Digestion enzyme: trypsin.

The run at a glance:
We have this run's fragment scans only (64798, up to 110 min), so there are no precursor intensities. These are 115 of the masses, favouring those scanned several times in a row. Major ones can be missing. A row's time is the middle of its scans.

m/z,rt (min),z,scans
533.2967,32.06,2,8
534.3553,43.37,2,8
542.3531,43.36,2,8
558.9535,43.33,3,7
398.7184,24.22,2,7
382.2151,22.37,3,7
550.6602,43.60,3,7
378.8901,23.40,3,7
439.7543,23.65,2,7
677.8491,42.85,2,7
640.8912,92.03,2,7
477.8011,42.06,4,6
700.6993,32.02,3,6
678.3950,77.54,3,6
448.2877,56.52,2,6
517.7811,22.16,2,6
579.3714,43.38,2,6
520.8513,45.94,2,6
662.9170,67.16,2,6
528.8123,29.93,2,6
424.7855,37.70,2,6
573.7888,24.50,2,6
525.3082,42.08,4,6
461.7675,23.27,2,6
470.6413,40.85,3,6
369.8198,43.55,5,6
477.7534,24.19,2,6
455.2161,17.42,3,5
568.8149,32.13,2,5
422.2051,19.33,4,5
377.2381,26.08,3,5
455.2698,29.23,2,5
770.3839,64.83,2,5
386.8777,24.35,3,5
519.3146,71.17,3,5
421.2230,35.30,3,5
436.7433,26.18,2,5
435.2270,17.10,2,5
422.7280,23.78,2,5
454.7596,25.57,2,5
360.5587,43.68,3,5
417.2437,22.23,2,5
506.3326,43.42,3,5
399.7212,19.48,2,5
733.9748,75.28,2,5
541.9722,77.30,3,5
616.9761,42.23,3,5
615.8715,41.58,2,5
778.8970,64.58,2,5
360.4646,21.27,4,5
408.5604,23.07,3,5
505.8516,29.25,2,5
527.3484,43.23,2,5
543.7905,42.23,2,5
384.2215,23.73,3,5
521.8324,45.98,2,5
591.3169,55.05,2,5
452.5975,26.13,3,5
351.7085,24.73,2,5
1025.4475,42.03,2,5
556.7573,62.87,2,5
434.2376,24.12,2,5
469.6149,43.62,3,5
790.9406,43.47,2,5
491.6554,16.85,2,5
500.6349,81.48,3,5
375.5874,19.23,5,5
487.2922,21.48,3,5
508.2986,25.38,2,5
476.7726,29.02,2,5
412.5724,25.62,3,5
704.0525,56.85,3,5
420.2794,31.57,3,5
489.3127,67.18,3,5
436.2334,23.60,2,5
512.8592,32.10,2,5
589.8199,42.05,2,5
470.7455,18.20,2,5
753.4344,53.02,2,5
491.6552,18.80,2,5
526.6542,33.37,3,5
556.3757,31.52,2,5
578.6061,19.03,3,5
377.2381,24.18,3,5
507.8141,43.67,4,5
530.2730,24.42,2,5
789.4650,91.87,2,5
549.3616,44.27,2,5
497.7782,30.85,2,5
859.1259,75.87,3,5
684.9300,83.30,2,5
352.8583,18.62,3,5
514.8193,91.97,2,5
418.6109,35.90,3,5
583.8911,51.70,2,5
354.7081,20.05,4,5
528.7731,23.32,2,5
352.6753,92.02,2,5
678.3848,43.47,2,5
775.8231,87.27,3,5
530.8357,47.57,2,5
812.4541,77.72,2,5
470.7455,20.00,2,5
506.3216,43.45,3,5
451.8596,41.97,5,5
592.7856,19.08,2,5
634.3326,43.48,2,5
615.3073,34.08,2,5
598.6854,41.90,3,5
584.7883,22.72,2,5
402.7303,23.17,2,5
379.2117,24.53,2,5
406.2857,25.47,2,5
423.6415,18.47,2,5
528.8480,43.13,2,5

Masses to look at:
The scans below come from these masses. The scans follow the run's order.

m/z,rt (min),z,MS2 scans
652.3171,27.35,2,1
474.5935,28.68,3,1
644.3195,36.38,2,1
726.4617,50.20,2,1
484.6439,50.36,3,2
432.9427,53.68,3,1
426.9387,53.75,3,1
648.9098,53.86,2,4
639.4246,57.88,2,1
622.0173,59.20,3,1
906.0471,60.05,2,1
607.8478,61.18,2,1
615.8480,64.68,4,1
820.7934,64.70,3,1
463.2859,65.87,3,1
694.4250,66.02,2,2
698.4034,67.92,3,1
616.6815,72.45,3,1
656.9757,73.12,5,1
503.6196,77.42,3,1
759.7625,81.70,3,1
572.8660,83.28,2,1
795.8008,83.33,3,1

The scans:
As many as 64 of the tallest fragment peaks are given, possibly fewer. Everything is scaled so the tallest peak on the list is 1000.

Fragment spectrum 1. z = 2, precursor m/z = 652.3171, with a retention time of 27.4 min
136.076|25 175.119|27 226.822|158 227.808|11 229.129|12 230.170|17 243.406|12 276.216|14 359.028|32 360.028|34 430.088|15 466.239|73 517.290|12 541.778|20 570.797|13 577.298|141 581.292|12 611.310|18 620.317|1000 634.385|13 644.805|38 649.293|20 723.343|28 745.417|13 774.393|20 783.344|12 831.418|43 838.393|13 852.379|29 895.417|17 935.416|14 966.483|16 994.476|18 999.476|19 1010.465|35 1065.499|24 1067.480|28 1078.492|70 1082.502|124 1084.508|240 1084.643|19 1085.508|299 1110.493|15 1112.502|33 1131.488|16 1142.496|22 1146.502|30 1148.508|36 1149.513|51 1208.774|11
Interpretation: [+304.2071]-M[+15.9949]EQEGYAR 0.90
Labelled peaks:
136.076 → imm(Y)
175.119 → y1
229.129 → y2-NH3
466.239 → y4
517.290 → b2-CH4SO
581.292 → b2
620.317 → parent-CH4SO++
723.343 → y6
774.393 → b4-CH4SO
831.418 → b5-CH4SO
838.393 → b4
852.379 → y7
895.417 → b5
994.476 → b6-CH4SO

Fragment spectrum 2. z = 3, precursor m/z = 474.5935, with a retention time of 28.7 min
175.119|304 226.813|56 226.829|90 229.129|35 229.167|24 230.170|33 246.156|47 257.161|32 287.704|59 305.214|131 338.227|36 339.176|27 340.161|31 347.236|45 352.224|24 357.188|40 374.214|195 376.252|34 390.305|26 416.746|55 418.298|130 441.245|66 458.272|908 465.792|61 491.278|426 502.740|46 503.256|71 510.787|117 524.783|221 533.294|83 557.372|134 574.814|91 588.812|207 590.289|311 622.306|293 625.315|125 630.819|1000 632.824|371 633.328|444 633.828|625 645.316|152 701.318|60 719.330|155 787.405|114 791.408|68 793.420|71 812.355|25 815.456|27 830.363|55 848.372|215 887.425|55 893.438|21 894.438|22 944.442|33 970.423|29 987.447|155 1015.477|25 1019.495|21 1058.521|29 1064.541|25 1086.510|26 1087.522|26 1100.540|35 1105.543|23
Interpretation: [+304.2071]-LREESEQAR 0.99
Labelled peaks:
175.119 → y1
229.129 → y2-NH3
246.156 → y2
287.704 → b2++
305.214 → tag ion
352.224 → b3++
357.188 → y3-NH3
374.214 → y3
390.305 → a1
416.746 → b4++
418.298 → b1
502.740 → y8++
503.256 → y4
524.783 → b6++
557.372 → b2-NH3
588.812 → b7++
590.289 → y5
701.318 → y6-H2O
719.330 → y6
815.456 → b4-NH3
830.363 → y7-H2O
848.372 → y7
987.447 → y8-NH3

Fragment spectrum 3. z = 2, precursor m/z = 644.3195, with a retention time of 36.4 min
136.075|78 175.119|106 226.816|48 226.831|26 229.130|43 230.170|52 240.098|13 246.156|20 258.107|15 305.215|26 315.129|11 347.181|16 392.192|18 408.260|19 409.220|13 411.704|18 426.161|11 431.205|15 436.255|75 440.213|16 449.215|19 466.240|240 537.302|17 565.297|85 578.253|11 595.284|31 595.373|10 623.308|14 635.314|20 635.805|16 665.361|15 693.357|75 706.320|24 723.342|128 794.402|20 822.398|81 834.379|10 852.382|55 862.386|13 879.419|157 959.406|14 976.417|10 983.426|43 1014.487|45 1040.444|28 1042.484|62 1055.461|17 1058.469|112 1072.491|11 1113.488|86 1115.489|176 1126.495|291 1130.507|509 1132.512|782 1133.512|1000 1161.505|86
Relative to scan 1, this peptide measures about 16.00 Da lighter. Recurring here: scan 1's y1, y4, y6 and y7. Shifted by that mass: scan 1's b2 to 565.297, b4 to 822.398, b5 to 879.419.
Interpretation: [+304.2071]-MEQEGYAR 0.99
Labelled peaks:
136.075 → imm(Y)
175.119 → y1
229.130 → y2-NH3
246.156 → y2
305.215 → tag ion
315.129 → internal-QEG
392.192 → y3-NH3
408.260 → a1
409.220 → y3
436.255 → b1
449.215 → y4-NH3
466.240 → y4
537.302 → a2
565.297 → b2
578.253 → y5-NH3
595.284 → y5
635.314 → parent-H2O++
635.805 → parent-NH3++
665.361 → a3
693.357 → b3
706.320 → y6-NH3
723.342 → y6
794.402 → a4
822.398 → b4
834.379 → y7-H2O
852.382 → y7
862.386 → b5-NH3
879.419 → b5
1014.487 → a6
1042.484 → b6

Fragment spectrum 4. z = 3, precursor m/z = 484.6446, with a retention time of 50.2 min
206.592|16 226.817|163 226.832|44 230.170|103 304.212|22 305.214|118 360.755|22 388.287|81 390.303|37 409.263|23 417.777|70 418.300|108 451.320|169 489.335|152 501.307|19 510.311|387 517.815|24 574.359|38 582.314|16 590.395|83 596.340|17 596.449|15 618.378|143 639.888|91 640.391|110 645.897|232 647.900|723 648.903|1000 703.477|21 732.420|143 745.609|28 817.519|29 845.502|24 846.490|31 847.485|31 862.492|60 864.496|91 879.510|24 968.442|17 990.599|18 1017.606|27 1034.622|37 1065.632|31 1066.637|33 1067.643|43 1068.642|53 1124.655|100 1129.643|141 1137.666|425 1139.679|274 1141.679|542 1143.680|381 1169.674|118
Interpretation: [+304.2071]-LAENLRK[+304.2071] 0.99
Labelled peaks:
304.212 → y2++
305.214 → tag ion
360.755 → y3++
390.303 → a1
409.263 → y4-NH3++
417.777 → y4++
418.300 → b1
451.320 → y1
489.335 → b2
501.307 → b6++
517.815 → y6++
618.378 → b3
703.477 → y3-NH3
732.420 → b4
817.519 → y4-NH3
845.502 → b5
1017.606 → y6-NH3
1034.622 → y6

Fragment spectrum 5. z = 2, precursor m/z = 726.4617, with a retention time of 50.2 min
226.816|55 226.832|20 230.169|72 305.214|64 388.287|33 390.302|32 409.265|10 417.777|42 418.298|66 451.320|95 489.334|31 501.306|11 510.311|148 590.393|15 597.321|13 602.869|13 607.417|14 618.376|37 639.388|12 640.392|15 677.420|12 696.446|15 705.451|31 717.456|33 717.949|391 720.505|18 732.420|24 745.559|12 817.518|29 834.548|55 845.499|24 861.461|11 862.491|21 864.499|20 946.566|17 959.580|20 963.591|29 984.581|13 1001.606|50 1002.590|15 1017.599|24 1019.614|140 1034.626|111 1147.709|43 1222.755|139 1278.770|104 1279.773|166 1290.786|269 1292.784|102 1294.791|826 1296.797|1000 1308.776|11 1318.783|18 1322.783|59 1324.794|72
The same neutral mass as scan 4, in a different charge state and at about the same time. The peaks in common include scan 4's b2, b3, b4, b5, b6++, y1, y4++ and y6.
Interpretation: [+304.2071]-LAENLRK[+304.2071] 0.99
Labelled peaks:
305.214 → tag ion
390.302 → a1
409.265 → y4-NH3++
417.777 → y4++
418.298 → b1
451.320 → y1
489.334 → b2
501.306 → b6++
607.417 → y2
618.376 → b3
717.456 → parent-H2O++
717.949 → parent-NH3++
720.505 → y3
732.420 → b4
817.518 → y4-NH3
834.548 → y4
845.499 → b5
946.566 → y5-NH3
963.591 → y5
984.581 → b6-NH3
1001.606 → b6
1017.599 → y6-NH3
1034.626 → y6

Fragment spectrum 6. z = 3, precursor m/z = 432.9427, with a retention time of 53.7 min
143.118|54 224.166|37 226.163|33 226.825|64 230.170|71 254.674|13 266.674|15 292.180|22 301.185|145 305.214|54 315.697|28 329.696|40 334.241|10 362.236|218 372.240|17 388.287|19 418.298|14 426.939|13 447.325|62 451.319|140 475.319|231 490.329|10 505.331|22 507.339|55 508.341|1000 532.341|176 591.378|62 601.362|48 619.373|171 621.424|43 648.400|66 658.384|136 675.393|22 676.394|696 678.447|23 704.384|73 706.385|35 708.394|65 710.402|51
Interpretation: [+304.2071]-GIGSGLGK[+304.2071] 0.99
Labelled peaks:
226.163 → y1++
254.674 → y2++
305.214 → tag ion
334.241 → a1
362.236 → b1
426.939 → parent-H2O+++
447.325 → a2
451.319 → y1
475.319 → b2
490.329 → y2-H2O
508.341 → y2
532.341 → b3
591.378 → a4
601.362 → b4-H2O
619.373 → b4
621.424 → y3
648.400 → a5
658.384 → b5-H2O
676.394 → b5
678.447 → y4

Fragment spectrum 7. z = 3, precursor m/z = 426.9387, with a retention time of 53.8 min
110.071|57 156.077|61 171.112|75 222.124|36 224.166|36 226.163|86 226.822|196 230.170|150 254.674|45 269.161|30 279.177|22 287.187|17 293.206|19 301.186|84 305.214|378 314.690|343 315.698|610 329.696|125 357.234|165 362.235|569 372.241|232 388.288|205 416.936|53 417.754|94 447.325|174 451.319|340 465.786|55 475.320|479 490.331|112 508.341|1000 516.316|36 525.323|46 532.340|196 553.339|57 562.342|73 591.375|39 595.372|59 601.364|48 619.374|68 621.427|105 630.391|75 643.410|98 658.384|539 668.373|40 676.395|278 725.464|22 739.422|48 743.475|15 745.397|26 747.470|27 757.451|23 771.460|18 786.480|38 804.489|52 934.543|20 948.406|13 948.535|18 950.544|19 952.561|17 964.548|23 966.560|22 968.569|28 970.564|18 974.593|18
Against scan 6, the neutral mass is about 18.01 Da lighter. The peaks in common include scan 6's b1, b2, b3, y1, y1++, y2, y2++ and y3. Shifted by that mass: that scan's b4 to 601.364, b5 to 658.384.
Interpretation: [+304.2071]-GIGS[-18.0106]GLGK[+304.2071] 0.75
Labelled peaks:
171.112 → internal-IG
226.163 → y1++
254.674 → y2++
305.214 → tag ion
362.235 → b1
447.325 → a2
451.319 → y1
475.320 → b2
490.331 → y2-H2O
508.341 → y2
532.340 → b3
601.364 → b4
621.427 → y3
630.391 → a5
658.384 → b5
747.470 → y5
786.480 → y6-H2O
804.489 → y6

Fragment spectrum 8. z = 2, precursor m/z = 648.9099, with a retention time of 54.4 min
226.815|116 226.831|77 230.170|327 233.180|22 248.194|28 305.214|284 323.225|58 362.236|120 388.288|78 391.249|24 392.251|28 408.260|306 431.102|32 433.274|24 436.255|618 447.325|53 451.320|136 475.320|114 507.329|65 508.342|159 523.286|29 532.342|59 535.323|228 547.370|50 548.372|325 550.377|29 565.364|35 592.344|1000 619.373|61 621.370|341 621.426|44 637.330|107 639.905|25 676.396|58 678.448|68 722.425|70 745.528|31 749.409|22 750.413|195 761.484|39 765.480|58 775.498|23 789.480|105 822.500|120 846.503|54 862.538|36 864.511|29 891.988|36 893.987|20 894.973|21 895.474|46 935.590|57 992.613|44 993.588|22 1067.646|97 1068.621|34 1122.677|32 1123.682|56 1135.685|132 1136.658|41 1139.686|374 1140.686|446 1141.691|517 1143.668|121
Same neutral mass as scan 6, at another charge. The peaks in common include scan 6's b2, b3, b4, b5, y1, y2, y3 and y4.
Interpretation: [+304.2071]-GIGSGLGK[+304.2071] 0.99
Labelled peaks:
305.214 → tag ion
362.236 → b1
447.325 → a2
451.320 → y1
475.320 → b2
508.342 → y2
532.342 → b3
619.373 → b4
621.426 → y3
639.905 → parent-H2O++
676.396 → b5
678.448 → y4
761.484 → a6
765.480 → y5
789.480 → b6
822.500 → y6
846.503 → b7
935.590 → y7
Probably co-isolated: [+304.2071]-MSGGLPK[+304.2071], charge 2, m/z 649.39; its peaks: b2 523.286, y2 548.372, b4 637.330, b5 750.413, y5 775.498, y6 862.538

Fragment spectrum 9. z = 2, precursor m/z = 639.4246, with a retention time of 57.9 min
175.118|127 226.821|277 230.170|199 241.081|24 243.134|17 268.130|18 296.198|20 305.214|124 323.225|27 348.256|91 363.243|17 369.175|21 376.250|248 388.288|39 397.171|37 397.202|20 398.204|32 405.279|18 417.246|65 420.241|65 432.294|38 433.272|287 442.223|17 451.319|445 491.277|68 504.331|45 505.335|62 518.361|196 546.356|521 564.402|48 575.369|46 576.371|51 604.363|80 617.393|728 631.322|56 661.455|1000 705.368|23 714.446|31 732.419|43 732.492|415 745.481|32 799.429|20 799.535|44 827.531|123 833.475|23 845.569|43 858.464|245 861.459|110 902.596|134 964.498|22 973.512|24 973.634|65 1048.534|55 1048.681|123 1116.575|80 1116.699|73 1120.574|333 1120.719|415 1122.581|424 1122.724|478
Interpretation: [+304.2071]-AGIAPIK[+304.2071] 0.99
Labelled peaks:
305.214 → tag ion
348.256 → a1
376.250 → b1
405.279 → a2
433.272 → b2
451.319 → y1
518.361 → a3
546.356 → b3
564.402 → y2
617.393 → b4
661.455 → y3
714.446 → b5
732.492 → y4
799.535 → a6
827.531 → b6
845.569 → y5
902.596 → y6
Probably co-isolated: [+304.2071]-DALQELER, charge 2, m/z 639.35; its peaks: y1 175.118, y3 417.246, b2 491.277, b3 604.363, b4 732.419, y7 858.464, b5 861.459

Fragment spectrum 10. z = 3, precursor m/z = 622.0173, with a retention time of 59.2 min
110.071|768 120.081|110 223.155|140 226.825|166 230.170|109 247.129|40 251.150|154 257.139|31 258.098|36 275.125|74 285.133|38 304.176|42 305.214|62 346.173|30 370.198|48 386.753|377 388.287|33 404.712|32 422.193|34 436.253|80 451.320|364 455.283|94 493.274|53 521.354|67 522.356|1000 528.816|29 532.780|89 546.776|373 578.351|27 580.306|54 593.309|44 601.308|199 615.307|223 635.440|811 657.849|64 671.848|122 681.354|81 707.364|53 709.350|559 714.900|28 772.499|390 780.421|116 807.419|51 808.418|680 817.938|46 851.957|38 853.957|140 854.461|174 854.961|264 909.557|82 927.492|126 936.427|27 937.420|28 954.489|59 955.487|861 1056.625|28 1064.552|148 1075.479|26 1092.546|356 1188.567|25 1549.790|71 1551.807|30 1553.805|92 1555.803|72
Interpretation: [+304.2071]-MGSEVFHHLAK[+304.2071] 0.99
Labelled peaks:
110.071 → imm(H)
120.081 → imm(F)
223.155 → internal-HL-CO
247.129 → internal-HH-CO
251.150 → internal-HL
257.139 → internal-FH-CO
275.125 → internal-HH
285.133 → internal-FH
305.214 → tag ion
386.753 → y4++
422.193 → internal-FHH
436.253 → b1
451.320 → y1
455.283 → y5++
493.274 → b2
522.356 → y2
528.816 → y6++
546.776 → b7++
578.351 → y7++
580.306 → b3
615.307 → b8++
635.440 → y3
671.848 → b9++
681.354 → a4
707.364 → b10++
709.350 → b4
714.900 → y10++
772.499 → y4
780.421 → a5
808.418 → b5
909.557 → y5
927.492 → a6
955.487 → b6
1056.625 → y6
1064.552 → a7
1092.546 → b7

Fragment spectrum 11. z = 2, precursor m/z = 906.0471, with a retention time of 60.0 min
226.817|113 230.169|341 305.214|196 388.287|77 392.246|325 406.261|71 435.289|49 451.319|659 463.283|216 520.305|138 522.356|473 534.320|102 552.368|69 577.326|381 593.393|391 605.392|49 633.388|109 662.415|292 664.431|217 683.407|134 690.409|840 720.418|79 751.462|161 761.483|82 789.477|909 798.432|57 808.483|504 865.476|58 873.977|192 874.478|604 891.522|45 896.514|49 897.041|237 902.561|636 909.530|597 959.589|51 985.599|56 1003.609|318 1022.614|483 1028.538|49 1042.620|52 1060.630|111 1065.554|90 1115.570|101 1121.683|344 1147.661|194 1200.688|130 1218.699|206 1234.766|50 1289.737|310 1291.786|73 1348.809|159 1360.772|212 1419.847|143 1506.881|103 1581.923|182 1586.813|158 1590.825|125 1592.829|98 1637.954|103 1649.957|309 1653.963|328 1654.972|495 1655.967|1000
Interpretation: [+304.2071]-SAGGIVLTGSAAAK[+304.2071] 0.99
Labelled peaks:
305.214 → tag ion
392.246 → b1
435.289 → a2
451.319 → y1
463.283 → b2
520.305 → b3
522.356 → y2
577.326 → b4
593.393 → y3
662.415 → a5
664.431 → y4
690.409 → b5
751.462 → y5
761.483 → a6
789.477 → b6
808.483 → y6
891.522 → y7-H2O
897.041 → parent-H2O++
902.561 → b7
909.530 → y7
985.599 → b8-H2O
1003.609 → b8
1022.614 → y8
1042.620 → b9-H2O
1060.630 → b9
1121.683 → y9
1147.661 → b10
1200.688 → b11-H2O
1218.699 → b11
1234.766 → y10
1289.737 → b12
1291.786 → y11
1348.809 → y12
1360.772 → b13
1419.847 → y13
Probably co-isolated: [+304.2071]-TQVSM[+15.9949]FDMTK[+304.2071], charge 2, m/z 906.48; its peaks: b2 534.320, y2 552.368, b3 633.388, y3 683.407, b4 720.418, y4 798.432

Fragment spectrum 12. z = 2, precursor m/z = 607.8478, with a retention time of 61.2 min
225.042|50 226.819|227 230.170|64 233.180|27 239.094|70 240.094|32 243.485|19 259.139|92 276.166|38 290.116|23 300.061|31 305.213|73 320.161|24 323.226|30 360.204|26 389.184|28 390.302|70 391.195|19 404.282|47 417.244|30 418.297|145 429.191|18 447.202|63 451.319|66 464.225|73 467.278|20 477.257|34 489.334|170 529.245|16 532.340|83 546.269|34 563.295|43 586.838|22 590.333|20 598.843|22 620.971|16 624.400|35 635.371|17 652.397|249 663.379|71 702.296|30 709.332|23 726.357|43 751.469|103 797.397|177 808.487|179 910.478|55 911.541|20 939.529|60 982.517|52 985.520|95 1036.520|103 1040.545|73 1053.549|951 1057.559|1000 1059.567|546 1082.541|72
Interpretation: [+304.2071]-LAYVGMTR 0.99
Labelled peaks:
259.139 → y2-NH3
276.166 → y2
290.116 → internal-GMT
305.213 → tag ion
320.161 → internal-YVG
389.184 → internal-VGMT
390.302 → a1
391.195 → internal-AYVG
418.297 → b1
447.202 → y4-NH3
464.225 → y4
489.334 → b2
546.269 → y5-NH3
563.295 → y5
598.843 → parent-H2O++
624.400 → a3
652.397 → b3
709.332 → y6-NH3
726.357 → y6
751.469 → b4
797.397 → y7
808.487 → b5
939.529 → b6

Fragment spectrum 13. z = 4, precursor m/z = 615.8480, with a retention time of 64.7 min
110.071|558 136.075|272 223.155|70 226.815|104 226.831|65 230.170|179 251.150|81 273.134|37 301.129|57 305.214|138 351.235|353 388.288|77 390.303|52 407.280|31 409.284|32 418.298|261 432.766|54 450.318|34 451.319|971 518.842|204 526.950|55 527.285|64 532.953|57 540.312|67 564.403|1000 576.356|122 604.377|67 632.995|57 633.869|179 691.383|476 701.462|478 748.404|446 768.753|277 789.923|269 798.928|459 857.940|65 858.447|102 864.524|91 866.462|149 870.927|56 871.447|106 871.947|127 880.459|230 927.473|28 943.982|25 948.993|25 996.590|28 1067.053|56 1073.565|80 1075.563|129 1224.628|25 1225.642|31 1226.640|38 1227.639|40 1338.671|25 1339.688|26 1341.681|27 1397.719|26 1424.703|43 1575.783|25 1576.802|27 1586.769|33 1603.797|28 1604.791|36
Interpretation: [+304.2071]-LWK[+304.2071]DDDNTYHLK[+304.2071] 0.99
Labelled peaks:
110.071 → imm(H)
136.075 → imm(Y)
223.155 → internal-HL-CO
251.150 → internal-HL
273.134 → internal-YH-CO
301.129 → internal-YH
305.214 → tag ion
351.235 → y3++
390.303 → a1
418.298 → b1
432.766 → y4++
451.319 → y1
518.842 → b3++
540.312 → y6++
564.403 → y2
576.356 → b4++
604.377 → b2
632.995 → b10+++
633.869 → b5++
691.383 → b6++
701.462 → y3
748.404 → b7++
789.923 → b8-H2O++
798.928 → b8++
864.524 → y4
871.447 → b9-H2O++
871.947 → b9-NH3++
880.459 → b9++
948.993 → b10++
1424.703 → y9

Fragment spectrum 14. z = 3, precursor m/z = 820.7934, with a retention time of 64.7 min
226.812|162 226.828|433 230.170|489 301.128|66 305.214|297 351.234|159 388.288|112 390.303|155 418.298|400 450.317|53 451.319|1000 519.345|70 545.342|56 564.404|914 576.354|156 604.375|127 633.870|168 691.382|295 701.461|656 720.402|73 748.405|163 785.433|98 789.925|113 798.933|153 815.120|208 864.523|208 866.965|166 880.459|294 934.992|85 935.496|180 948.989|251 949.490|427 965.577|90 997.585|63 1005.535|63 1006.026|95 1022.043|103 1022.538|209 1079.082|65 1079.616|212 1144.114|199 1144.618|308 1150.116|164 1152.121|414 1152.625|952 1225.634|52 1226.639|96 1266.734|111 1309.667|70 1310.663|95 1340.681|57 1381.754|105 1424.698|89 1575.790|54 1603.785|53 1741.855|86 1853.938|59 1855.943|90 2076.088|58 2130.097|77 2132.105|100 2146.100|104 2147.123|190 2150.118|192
Same neutral mass as scan 13, in a different charge state and at about the same time. Shared peaks include that scan's b9++, b10++, y1, y2, y3, y3++, y4 and y9.
Interpretation: [+304.2071]-LWK[+304.2071]DDDNTYHLK[+304.2071] 0.99
Labelled peaks:
301.128 → internal-YH
305.214 → tag ion
351.234 → y3++
390.303 → a1
418.298 → b1
451.319 → y1
564.404 → y2
576.354 → b4++
604.375 → b2
633.870 → b5++
691.382 → b6++
701.461 → y3
748.405 → b7++
789.925 → b8-H2O++
798.933 → b8++
815.120 → parent-NH3+++
864.523 → y4
880.459 → b9++
948.989 → b10++
949.490 → b10++ isotope
965.577 → y5
1005.535 → b11++
1022.043 → y11++
1022.538 → y11++ isotope
1079.616 → y6
1266.734 → b5
1309.667 → y8
1310.663 → y8 isotope
1381.754 → b6
1424.698 → y9

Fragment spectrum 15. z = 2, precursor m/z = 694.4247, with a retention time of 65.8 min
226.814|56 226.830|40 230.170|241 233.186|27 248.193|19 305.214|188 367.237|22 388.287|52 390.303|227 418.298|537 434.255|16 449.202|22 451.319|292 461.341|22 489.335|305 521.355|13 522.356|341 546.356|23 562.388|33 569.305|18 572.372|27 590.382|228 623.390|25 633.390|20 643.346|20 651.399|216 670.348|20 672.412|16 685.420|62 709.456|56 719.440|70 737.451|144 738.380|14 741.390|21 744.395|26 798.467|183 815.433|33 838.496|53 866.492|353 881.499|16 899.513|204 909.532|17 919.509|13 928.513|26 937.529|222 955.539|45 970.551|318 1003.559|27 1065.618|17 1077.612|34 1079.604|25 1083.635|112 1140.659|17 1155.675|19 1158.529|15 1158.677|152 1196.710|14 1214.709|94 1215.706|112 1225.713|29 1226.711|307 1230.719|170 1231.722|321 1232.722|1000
Interpretation: [+304.2071]-LATFEAK[+304.2071] 0.99
Labelled peaks:
305.214 → tag ion
390.303 → a1
418.298 → b1
449.202 → internal-ATFE
451.319 → y1
461.341 → a2
489.335 → b2
522.356 → y2
562.388 → a3
572.372 → b3-H2O
590.382 → b3
633.390 → y3-H2O
651.399 → y3
685.420 → parent-H2O++
709.456 → a4
719.440 → b4-H2O
737.451 → b4
798.467 → y4
838.496 → a5
866.492 → b5
881.499 → y5-H2O
899.513 → y5
909.532 → a6
937.529 → b6
970.551 → y6

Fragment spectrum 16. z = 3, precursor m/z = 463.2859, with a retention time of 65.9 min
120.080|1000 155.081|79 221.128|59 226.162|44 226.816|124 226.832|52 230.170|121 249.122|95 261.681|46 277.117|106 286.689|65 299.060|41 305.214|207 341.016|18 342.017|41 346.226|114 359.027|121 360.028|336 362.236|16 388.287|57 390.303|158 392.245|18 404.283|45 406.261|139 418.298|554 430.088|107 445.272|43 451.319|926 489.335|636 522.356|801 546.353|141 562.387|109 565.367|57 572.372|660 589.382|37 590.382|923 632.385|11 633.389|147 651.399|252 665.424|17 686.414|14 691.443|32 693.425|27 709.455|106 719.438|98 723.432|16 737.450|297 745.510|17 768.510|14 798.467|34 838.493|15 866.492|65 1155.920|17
The same neutral mass as scan 15, in a different charge state and at about the same time. Recurring here: scan 15's b2, b3, b4, b5, y1, y2, y3 and y4.
Interpretation: [+304.2071]-LATFEAK[+304.2071] 0.98
Labelled peaks:
120.080 → imm(F)
221.128 → internal-TF-CO
226.162 → y1++
249.122 → internal-TF
261.681 → y2++
277.117 → internal-FE
305.214 → tag ion
390.303 → a1
418.298 → b1
451.319 → y1
489.335 → b2
522.356 → y2
562.387 → a3
572.372 → b3-H2O
590.382 → b3
633.389 → y3-H2O
651.399 → y3
709.455 → a4
719.438 → b4-H2O
737.450 → b4
798.467 → y4
838.493 → a5
866.492 → b5

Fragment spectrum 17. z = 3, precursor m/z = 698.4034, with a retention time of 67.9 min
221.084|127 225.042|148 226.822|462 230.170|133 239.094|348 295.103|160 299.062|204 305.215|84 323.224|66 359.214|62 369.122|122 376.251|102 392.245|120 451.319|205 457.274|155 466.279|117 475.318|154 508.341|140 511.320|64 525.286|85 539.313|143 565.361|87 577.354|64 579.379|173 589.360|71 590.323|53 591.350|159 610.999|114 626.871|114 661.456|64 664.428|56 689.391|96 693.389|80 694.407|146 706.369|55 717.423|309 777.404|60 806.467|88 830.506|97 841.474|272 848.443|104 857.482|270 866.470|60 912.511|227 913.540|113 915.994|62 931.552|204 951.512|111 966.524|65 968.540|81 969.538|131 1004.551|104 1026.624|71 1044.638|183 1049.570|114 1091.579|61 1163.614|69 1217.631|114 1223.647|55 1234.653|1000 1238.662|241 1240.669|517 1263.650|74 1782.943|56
Interpretation: [+304.2071]-AVGGQITLHAFDAGK[+304.2071] 0.99
Labelled peaks:
305.215 → tag ion
376.251 → b1
451.319 → y1
475.318 → b2
508.341 → y2
525.286 → y7++
579.379 → y3
589.360 → b4
591.350 → b9++
626.871 → b10++
694.407 → y4
717.423 → b5
830.506 → b6
841.474 → y5
912.511 → y6
913.540 → b7-H2O
931.552 → b7
1026.624 → b8-H2O
1044.638 → b8
1049.570 → y7

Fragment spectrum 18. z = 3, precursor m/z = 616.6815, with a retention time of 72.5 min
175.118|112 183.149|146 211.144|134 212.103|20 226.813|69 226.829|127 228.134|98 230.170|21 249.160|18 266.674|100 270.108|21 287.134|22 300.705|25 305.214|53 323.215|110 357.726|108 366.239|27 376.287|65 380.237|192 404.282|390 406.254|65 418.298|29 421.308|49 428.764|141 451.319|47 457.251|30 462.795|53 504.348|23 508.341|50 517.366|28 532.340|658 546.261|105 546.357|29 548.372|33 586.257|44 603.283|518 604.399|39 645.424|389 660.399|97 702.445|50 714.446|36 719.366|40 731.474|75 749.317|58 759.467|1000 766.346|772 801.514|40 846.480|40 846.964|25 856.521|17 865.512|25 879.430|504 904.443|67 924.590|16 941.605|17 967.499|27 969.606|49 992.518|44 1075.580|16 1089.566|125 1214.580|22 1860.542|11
Interpretation: [+304.2071]-VQLNPLIYGGGQER 0.99
Labelled peaks:
175.118 → y1
183.149 → internal-PL-CO
211.144 → internal-PL
212.103 → internal-NP
228.134 → internal-LN
287.134 → y2-NH3
305.214 → tag ion
376.287 → a1
404.282 → b1
504.348 → a2
532.340 → b2
546.261 → y5
586.257 → y6-NH3
603.283 → y6
645.424 → b3
731.474 → a4
749.317 → y7-NH3
759.467 → b4
766.346 → y7
856.521 → b5
879.430 → y8
941.605 → a6
969.606 → b6
992.518 → y9
1089.566 → y10

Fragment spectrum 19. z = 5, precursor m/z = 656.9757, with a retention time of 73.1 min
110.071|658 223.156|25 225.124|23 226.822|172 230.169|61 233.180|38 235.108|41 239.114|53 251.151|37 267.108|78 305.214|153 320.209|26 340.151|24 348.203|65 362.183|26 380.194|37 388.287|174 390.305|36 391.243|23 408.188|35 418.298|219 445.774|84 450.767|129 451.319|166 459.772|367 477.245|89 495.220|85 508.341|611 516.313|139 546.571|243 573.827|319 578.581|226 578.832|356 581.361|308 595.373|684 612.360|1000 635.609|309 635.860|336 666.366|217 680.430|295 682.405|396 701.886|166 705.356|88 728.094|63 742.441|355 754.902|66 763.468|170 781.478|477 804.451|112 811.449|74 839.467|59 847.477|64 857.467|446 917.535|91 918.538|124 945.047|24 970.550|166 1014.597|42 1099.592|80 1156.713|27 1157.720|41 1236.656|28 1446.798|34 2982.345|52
Interpretation: [+304.2071]-IYVTHLDANAK[+304.2071]PLHEIDFSGK[+304.2071] 0.99
Labelled peaks:
110.071 → imm(H)
223.156 → internal-HL-CO
235.108 → internal-FS
239.114 → internal-TH
251.151 → internal-HL
267.108 → internal-HE
305.214 → tag ion
348.203 → internal-PLH
362.183 → internal-LHE-H2O
380.194 → internal-LHE
390.305 → a1
418.298 → b1
450.767 → b5-H2O++
451.319 → y1
459.772 → b5++
477.245 → internal-PLHE
495.220 → internal-HEID
508.341 → y2
516.313 → b6++
573.827 → b7++
581.361 → b2
595.373 → y3
612.360 → b11+++
666.366 → b9++
680.430 → b3
682.405 → b13+++
701.886 → b10++
705.356 → internal-PLHEID
728.094 → b14+++
742.441 → y4
763.468 → b4-H2O
781.478 → b4
857.467 → y5
918.538 → b5
970.550 → y6
1014.597 → b13-NH3++
1099.592 → y7
1236.656 → y8
1446.798 → y10

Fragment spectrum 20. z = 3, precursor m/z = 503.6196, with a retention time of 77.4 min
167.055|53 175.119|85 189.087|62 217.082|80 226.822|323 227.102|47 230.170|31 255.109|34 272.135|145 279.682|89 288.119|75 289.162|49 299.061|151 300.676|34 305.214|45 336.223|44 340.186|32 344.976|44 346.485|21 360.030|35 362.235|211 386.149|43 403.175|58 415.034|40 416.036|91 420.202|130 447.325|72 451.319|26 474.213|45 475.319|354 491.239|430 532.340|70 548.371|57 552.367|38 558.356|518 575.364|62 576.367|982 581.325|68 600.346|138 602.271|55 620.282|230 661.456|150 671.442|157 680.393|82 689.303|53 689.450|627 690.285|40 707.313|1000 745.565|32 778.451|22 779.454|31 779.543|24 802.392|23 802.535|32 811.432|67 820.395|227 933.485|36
Interpretation: [+304.2071]-GITLISEAMNR 0.99
Labelled peaks:
175.119 → y1
189.087 → internal-SE-CO
217.082 → internal-SE
272.135 → y2-NH3
288.119 → internal-SEA
289.162 → y2
305.214 → tag ion
362.235 → b1
403.175 → y3-NH3
420.202 → y3
447.325 → a2
474.213 → y4-NH3
475.319 → b2
491.239 → y4
548.371 → a3
558.356 → b3-H2O
576.367 → b3
602.271 → y5-H2O
620.282 → y5
661.456 → a4
671.442 → b4-H2O
689.303 → y6-H2O
689.450 → b4
690.285 → y6-NH3
707.313 → y6
802.392 → y7-H2O
802.535 → b5
820.395 → y7
933.485 → y8

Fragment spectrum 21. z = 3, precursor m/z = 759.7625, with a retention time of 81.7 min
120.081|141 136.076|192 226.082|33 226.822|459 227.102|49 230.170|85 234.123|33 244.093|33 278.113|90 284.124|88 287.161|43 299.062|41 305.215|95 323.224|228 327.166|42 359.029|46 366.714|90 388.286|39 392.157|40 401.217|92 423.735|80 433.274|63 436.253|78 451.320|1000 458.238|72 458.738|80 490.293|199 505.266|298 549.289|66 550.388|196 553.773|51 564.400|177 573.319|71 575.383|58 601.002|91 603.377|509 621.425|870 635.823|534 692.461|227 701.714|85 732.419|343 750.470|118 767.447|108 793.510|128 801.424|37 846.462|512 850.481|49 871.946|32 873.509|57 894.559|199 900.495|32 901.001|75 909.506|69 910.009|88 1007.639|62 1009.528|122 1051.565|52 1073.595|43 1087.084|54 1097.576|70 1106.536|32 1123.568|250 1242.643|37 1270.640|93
Interpretation: [+304.2071]-GAGIENYNFITTAGLK[+304.2071] 0.99
Labelled peaks:
120.081 → imm(F)
136.076 → imm(Y)
226.082 → internal-EN-H2O
244.093 → internal-EN
278.113 → internal-NY
305.215 → tag ion
392.157 → internal-NYN
433.274 → b2
451.320 → y1
490.293 → b3
564.400 → y2
575.383 → a4
603.377 → b4
621.425 → y3
692.461 → y4
732.419 → b5
793.510 → y5
846.462 → b6
894.559 → y6
1007.639 → y7
1009.528 → b7
1106.536 → b8-NH3
1123.568 → b8
1242.643 → a9
1270.640 → b9

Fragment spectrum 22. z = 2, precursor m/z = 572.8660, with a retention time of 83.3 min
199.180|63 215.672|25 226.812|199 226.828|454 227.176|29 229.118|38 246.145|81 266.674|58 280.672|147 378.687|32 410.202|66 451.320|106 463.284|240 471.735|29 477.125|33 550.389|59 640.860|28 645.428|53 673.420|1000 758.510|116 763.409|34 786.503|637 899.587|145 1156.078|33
Interpretation: [+304.2071]-GTPLILIN 0.75
Labelled peaks:
199.180 → internal-LI-CO
227.176 → internal-LI
229.118 → y2-NH3
246.145 → y2
463.284 → b2
645.428 → a4
673.420 → b4
758.510 → a5
786.503 → b5
899.587 → b6

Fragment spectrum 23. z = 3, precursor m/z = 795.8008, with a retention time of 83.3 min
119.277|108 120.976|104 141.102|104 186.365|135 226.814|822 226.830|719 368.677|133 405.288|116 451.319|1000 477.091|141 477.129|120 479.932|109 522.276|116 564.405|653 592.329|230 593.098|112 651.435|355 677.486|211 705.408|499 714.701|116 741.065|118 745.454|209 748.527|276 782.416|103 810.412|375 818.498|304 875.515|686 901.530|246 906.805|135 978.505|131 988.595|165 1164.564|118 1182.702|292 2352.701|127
Interpretation: [+304.2071]-ASEIIGISQPALSYSIK[+304.2071] 0.99
Labelled peaks:
451.319 → y1
564.405 → y2
592.329 → b3
651.435 → y3
705.408 → b4
818.498 → b5
875.515 → b6
901.530 → y5
988.595 → b7
1182.702 → y8

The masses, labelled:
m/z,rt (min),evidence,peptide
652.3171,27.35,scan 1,[+304.2071]-M[+15.9949]EQEGYAR
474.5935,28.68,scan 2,[+304.2071]-LREESEQAR
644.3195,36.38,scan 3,[+304.2071]-MEQEGYAR
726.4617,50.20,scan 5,[+304.2071]-LAENLRK[+304.2071]
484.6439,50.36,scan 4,[+304.2071]-LAENLRK[+304.2071]
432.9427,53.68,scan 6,[+304.2071]-GIGSGLGK[+304.2071]
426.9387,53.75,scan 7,[+304.2071]-GIGS[-18.0106]GLGK[+304.2071] (uncertain)
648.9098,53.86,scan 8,[+304.2071]-GIGSGLGK[+304.2071]
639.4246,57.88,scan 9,[+304.2071]-AGIAPIK[+304.2071]
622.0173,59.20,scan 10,[+304.2071]-MGSEVFHHLAK[+304.2071]
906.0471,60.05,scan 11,[+304.2071]-SAGGIVLTGSAAAK[+304.2071]
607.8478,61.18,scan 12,[+304.2071]-LAYVGMTR
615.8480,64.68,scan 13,[+304.2071]-LWK[+304.2071]DDDNTYHLK[+304.2071]
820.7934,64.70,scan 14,[+304.2071]-LWK[+304.2071]DDDNTYHLK[+304.2071]
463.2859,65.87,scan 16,[+304.2071]-LATFEAK[+304.2071]
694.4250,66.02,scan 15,[+304.2071]-LATFEAK[+304.2071]
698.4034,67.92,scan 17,[+304.2071]-AVGGQITLHAFDAGK[+304.2071]
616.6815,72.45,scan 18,[+304.2071]-VQLNPLIYGGGQER
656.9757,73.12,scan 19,[+304.2071]-IYVTHLDANAK[+304.2071]PLHEIDFSGK[+304.2071]
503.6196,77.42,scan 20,[+304.2071]-GITLISEAMNR
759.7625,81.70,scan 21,[+304.2071]-GAGIENYNFITTAGLK[+304.2071]
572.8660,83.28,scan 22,[+304.2071]-GTPLILIN (uncertain)
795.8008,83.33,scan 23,[+304.2071]-ASEIIGISQPALSYSIK[+304.2071]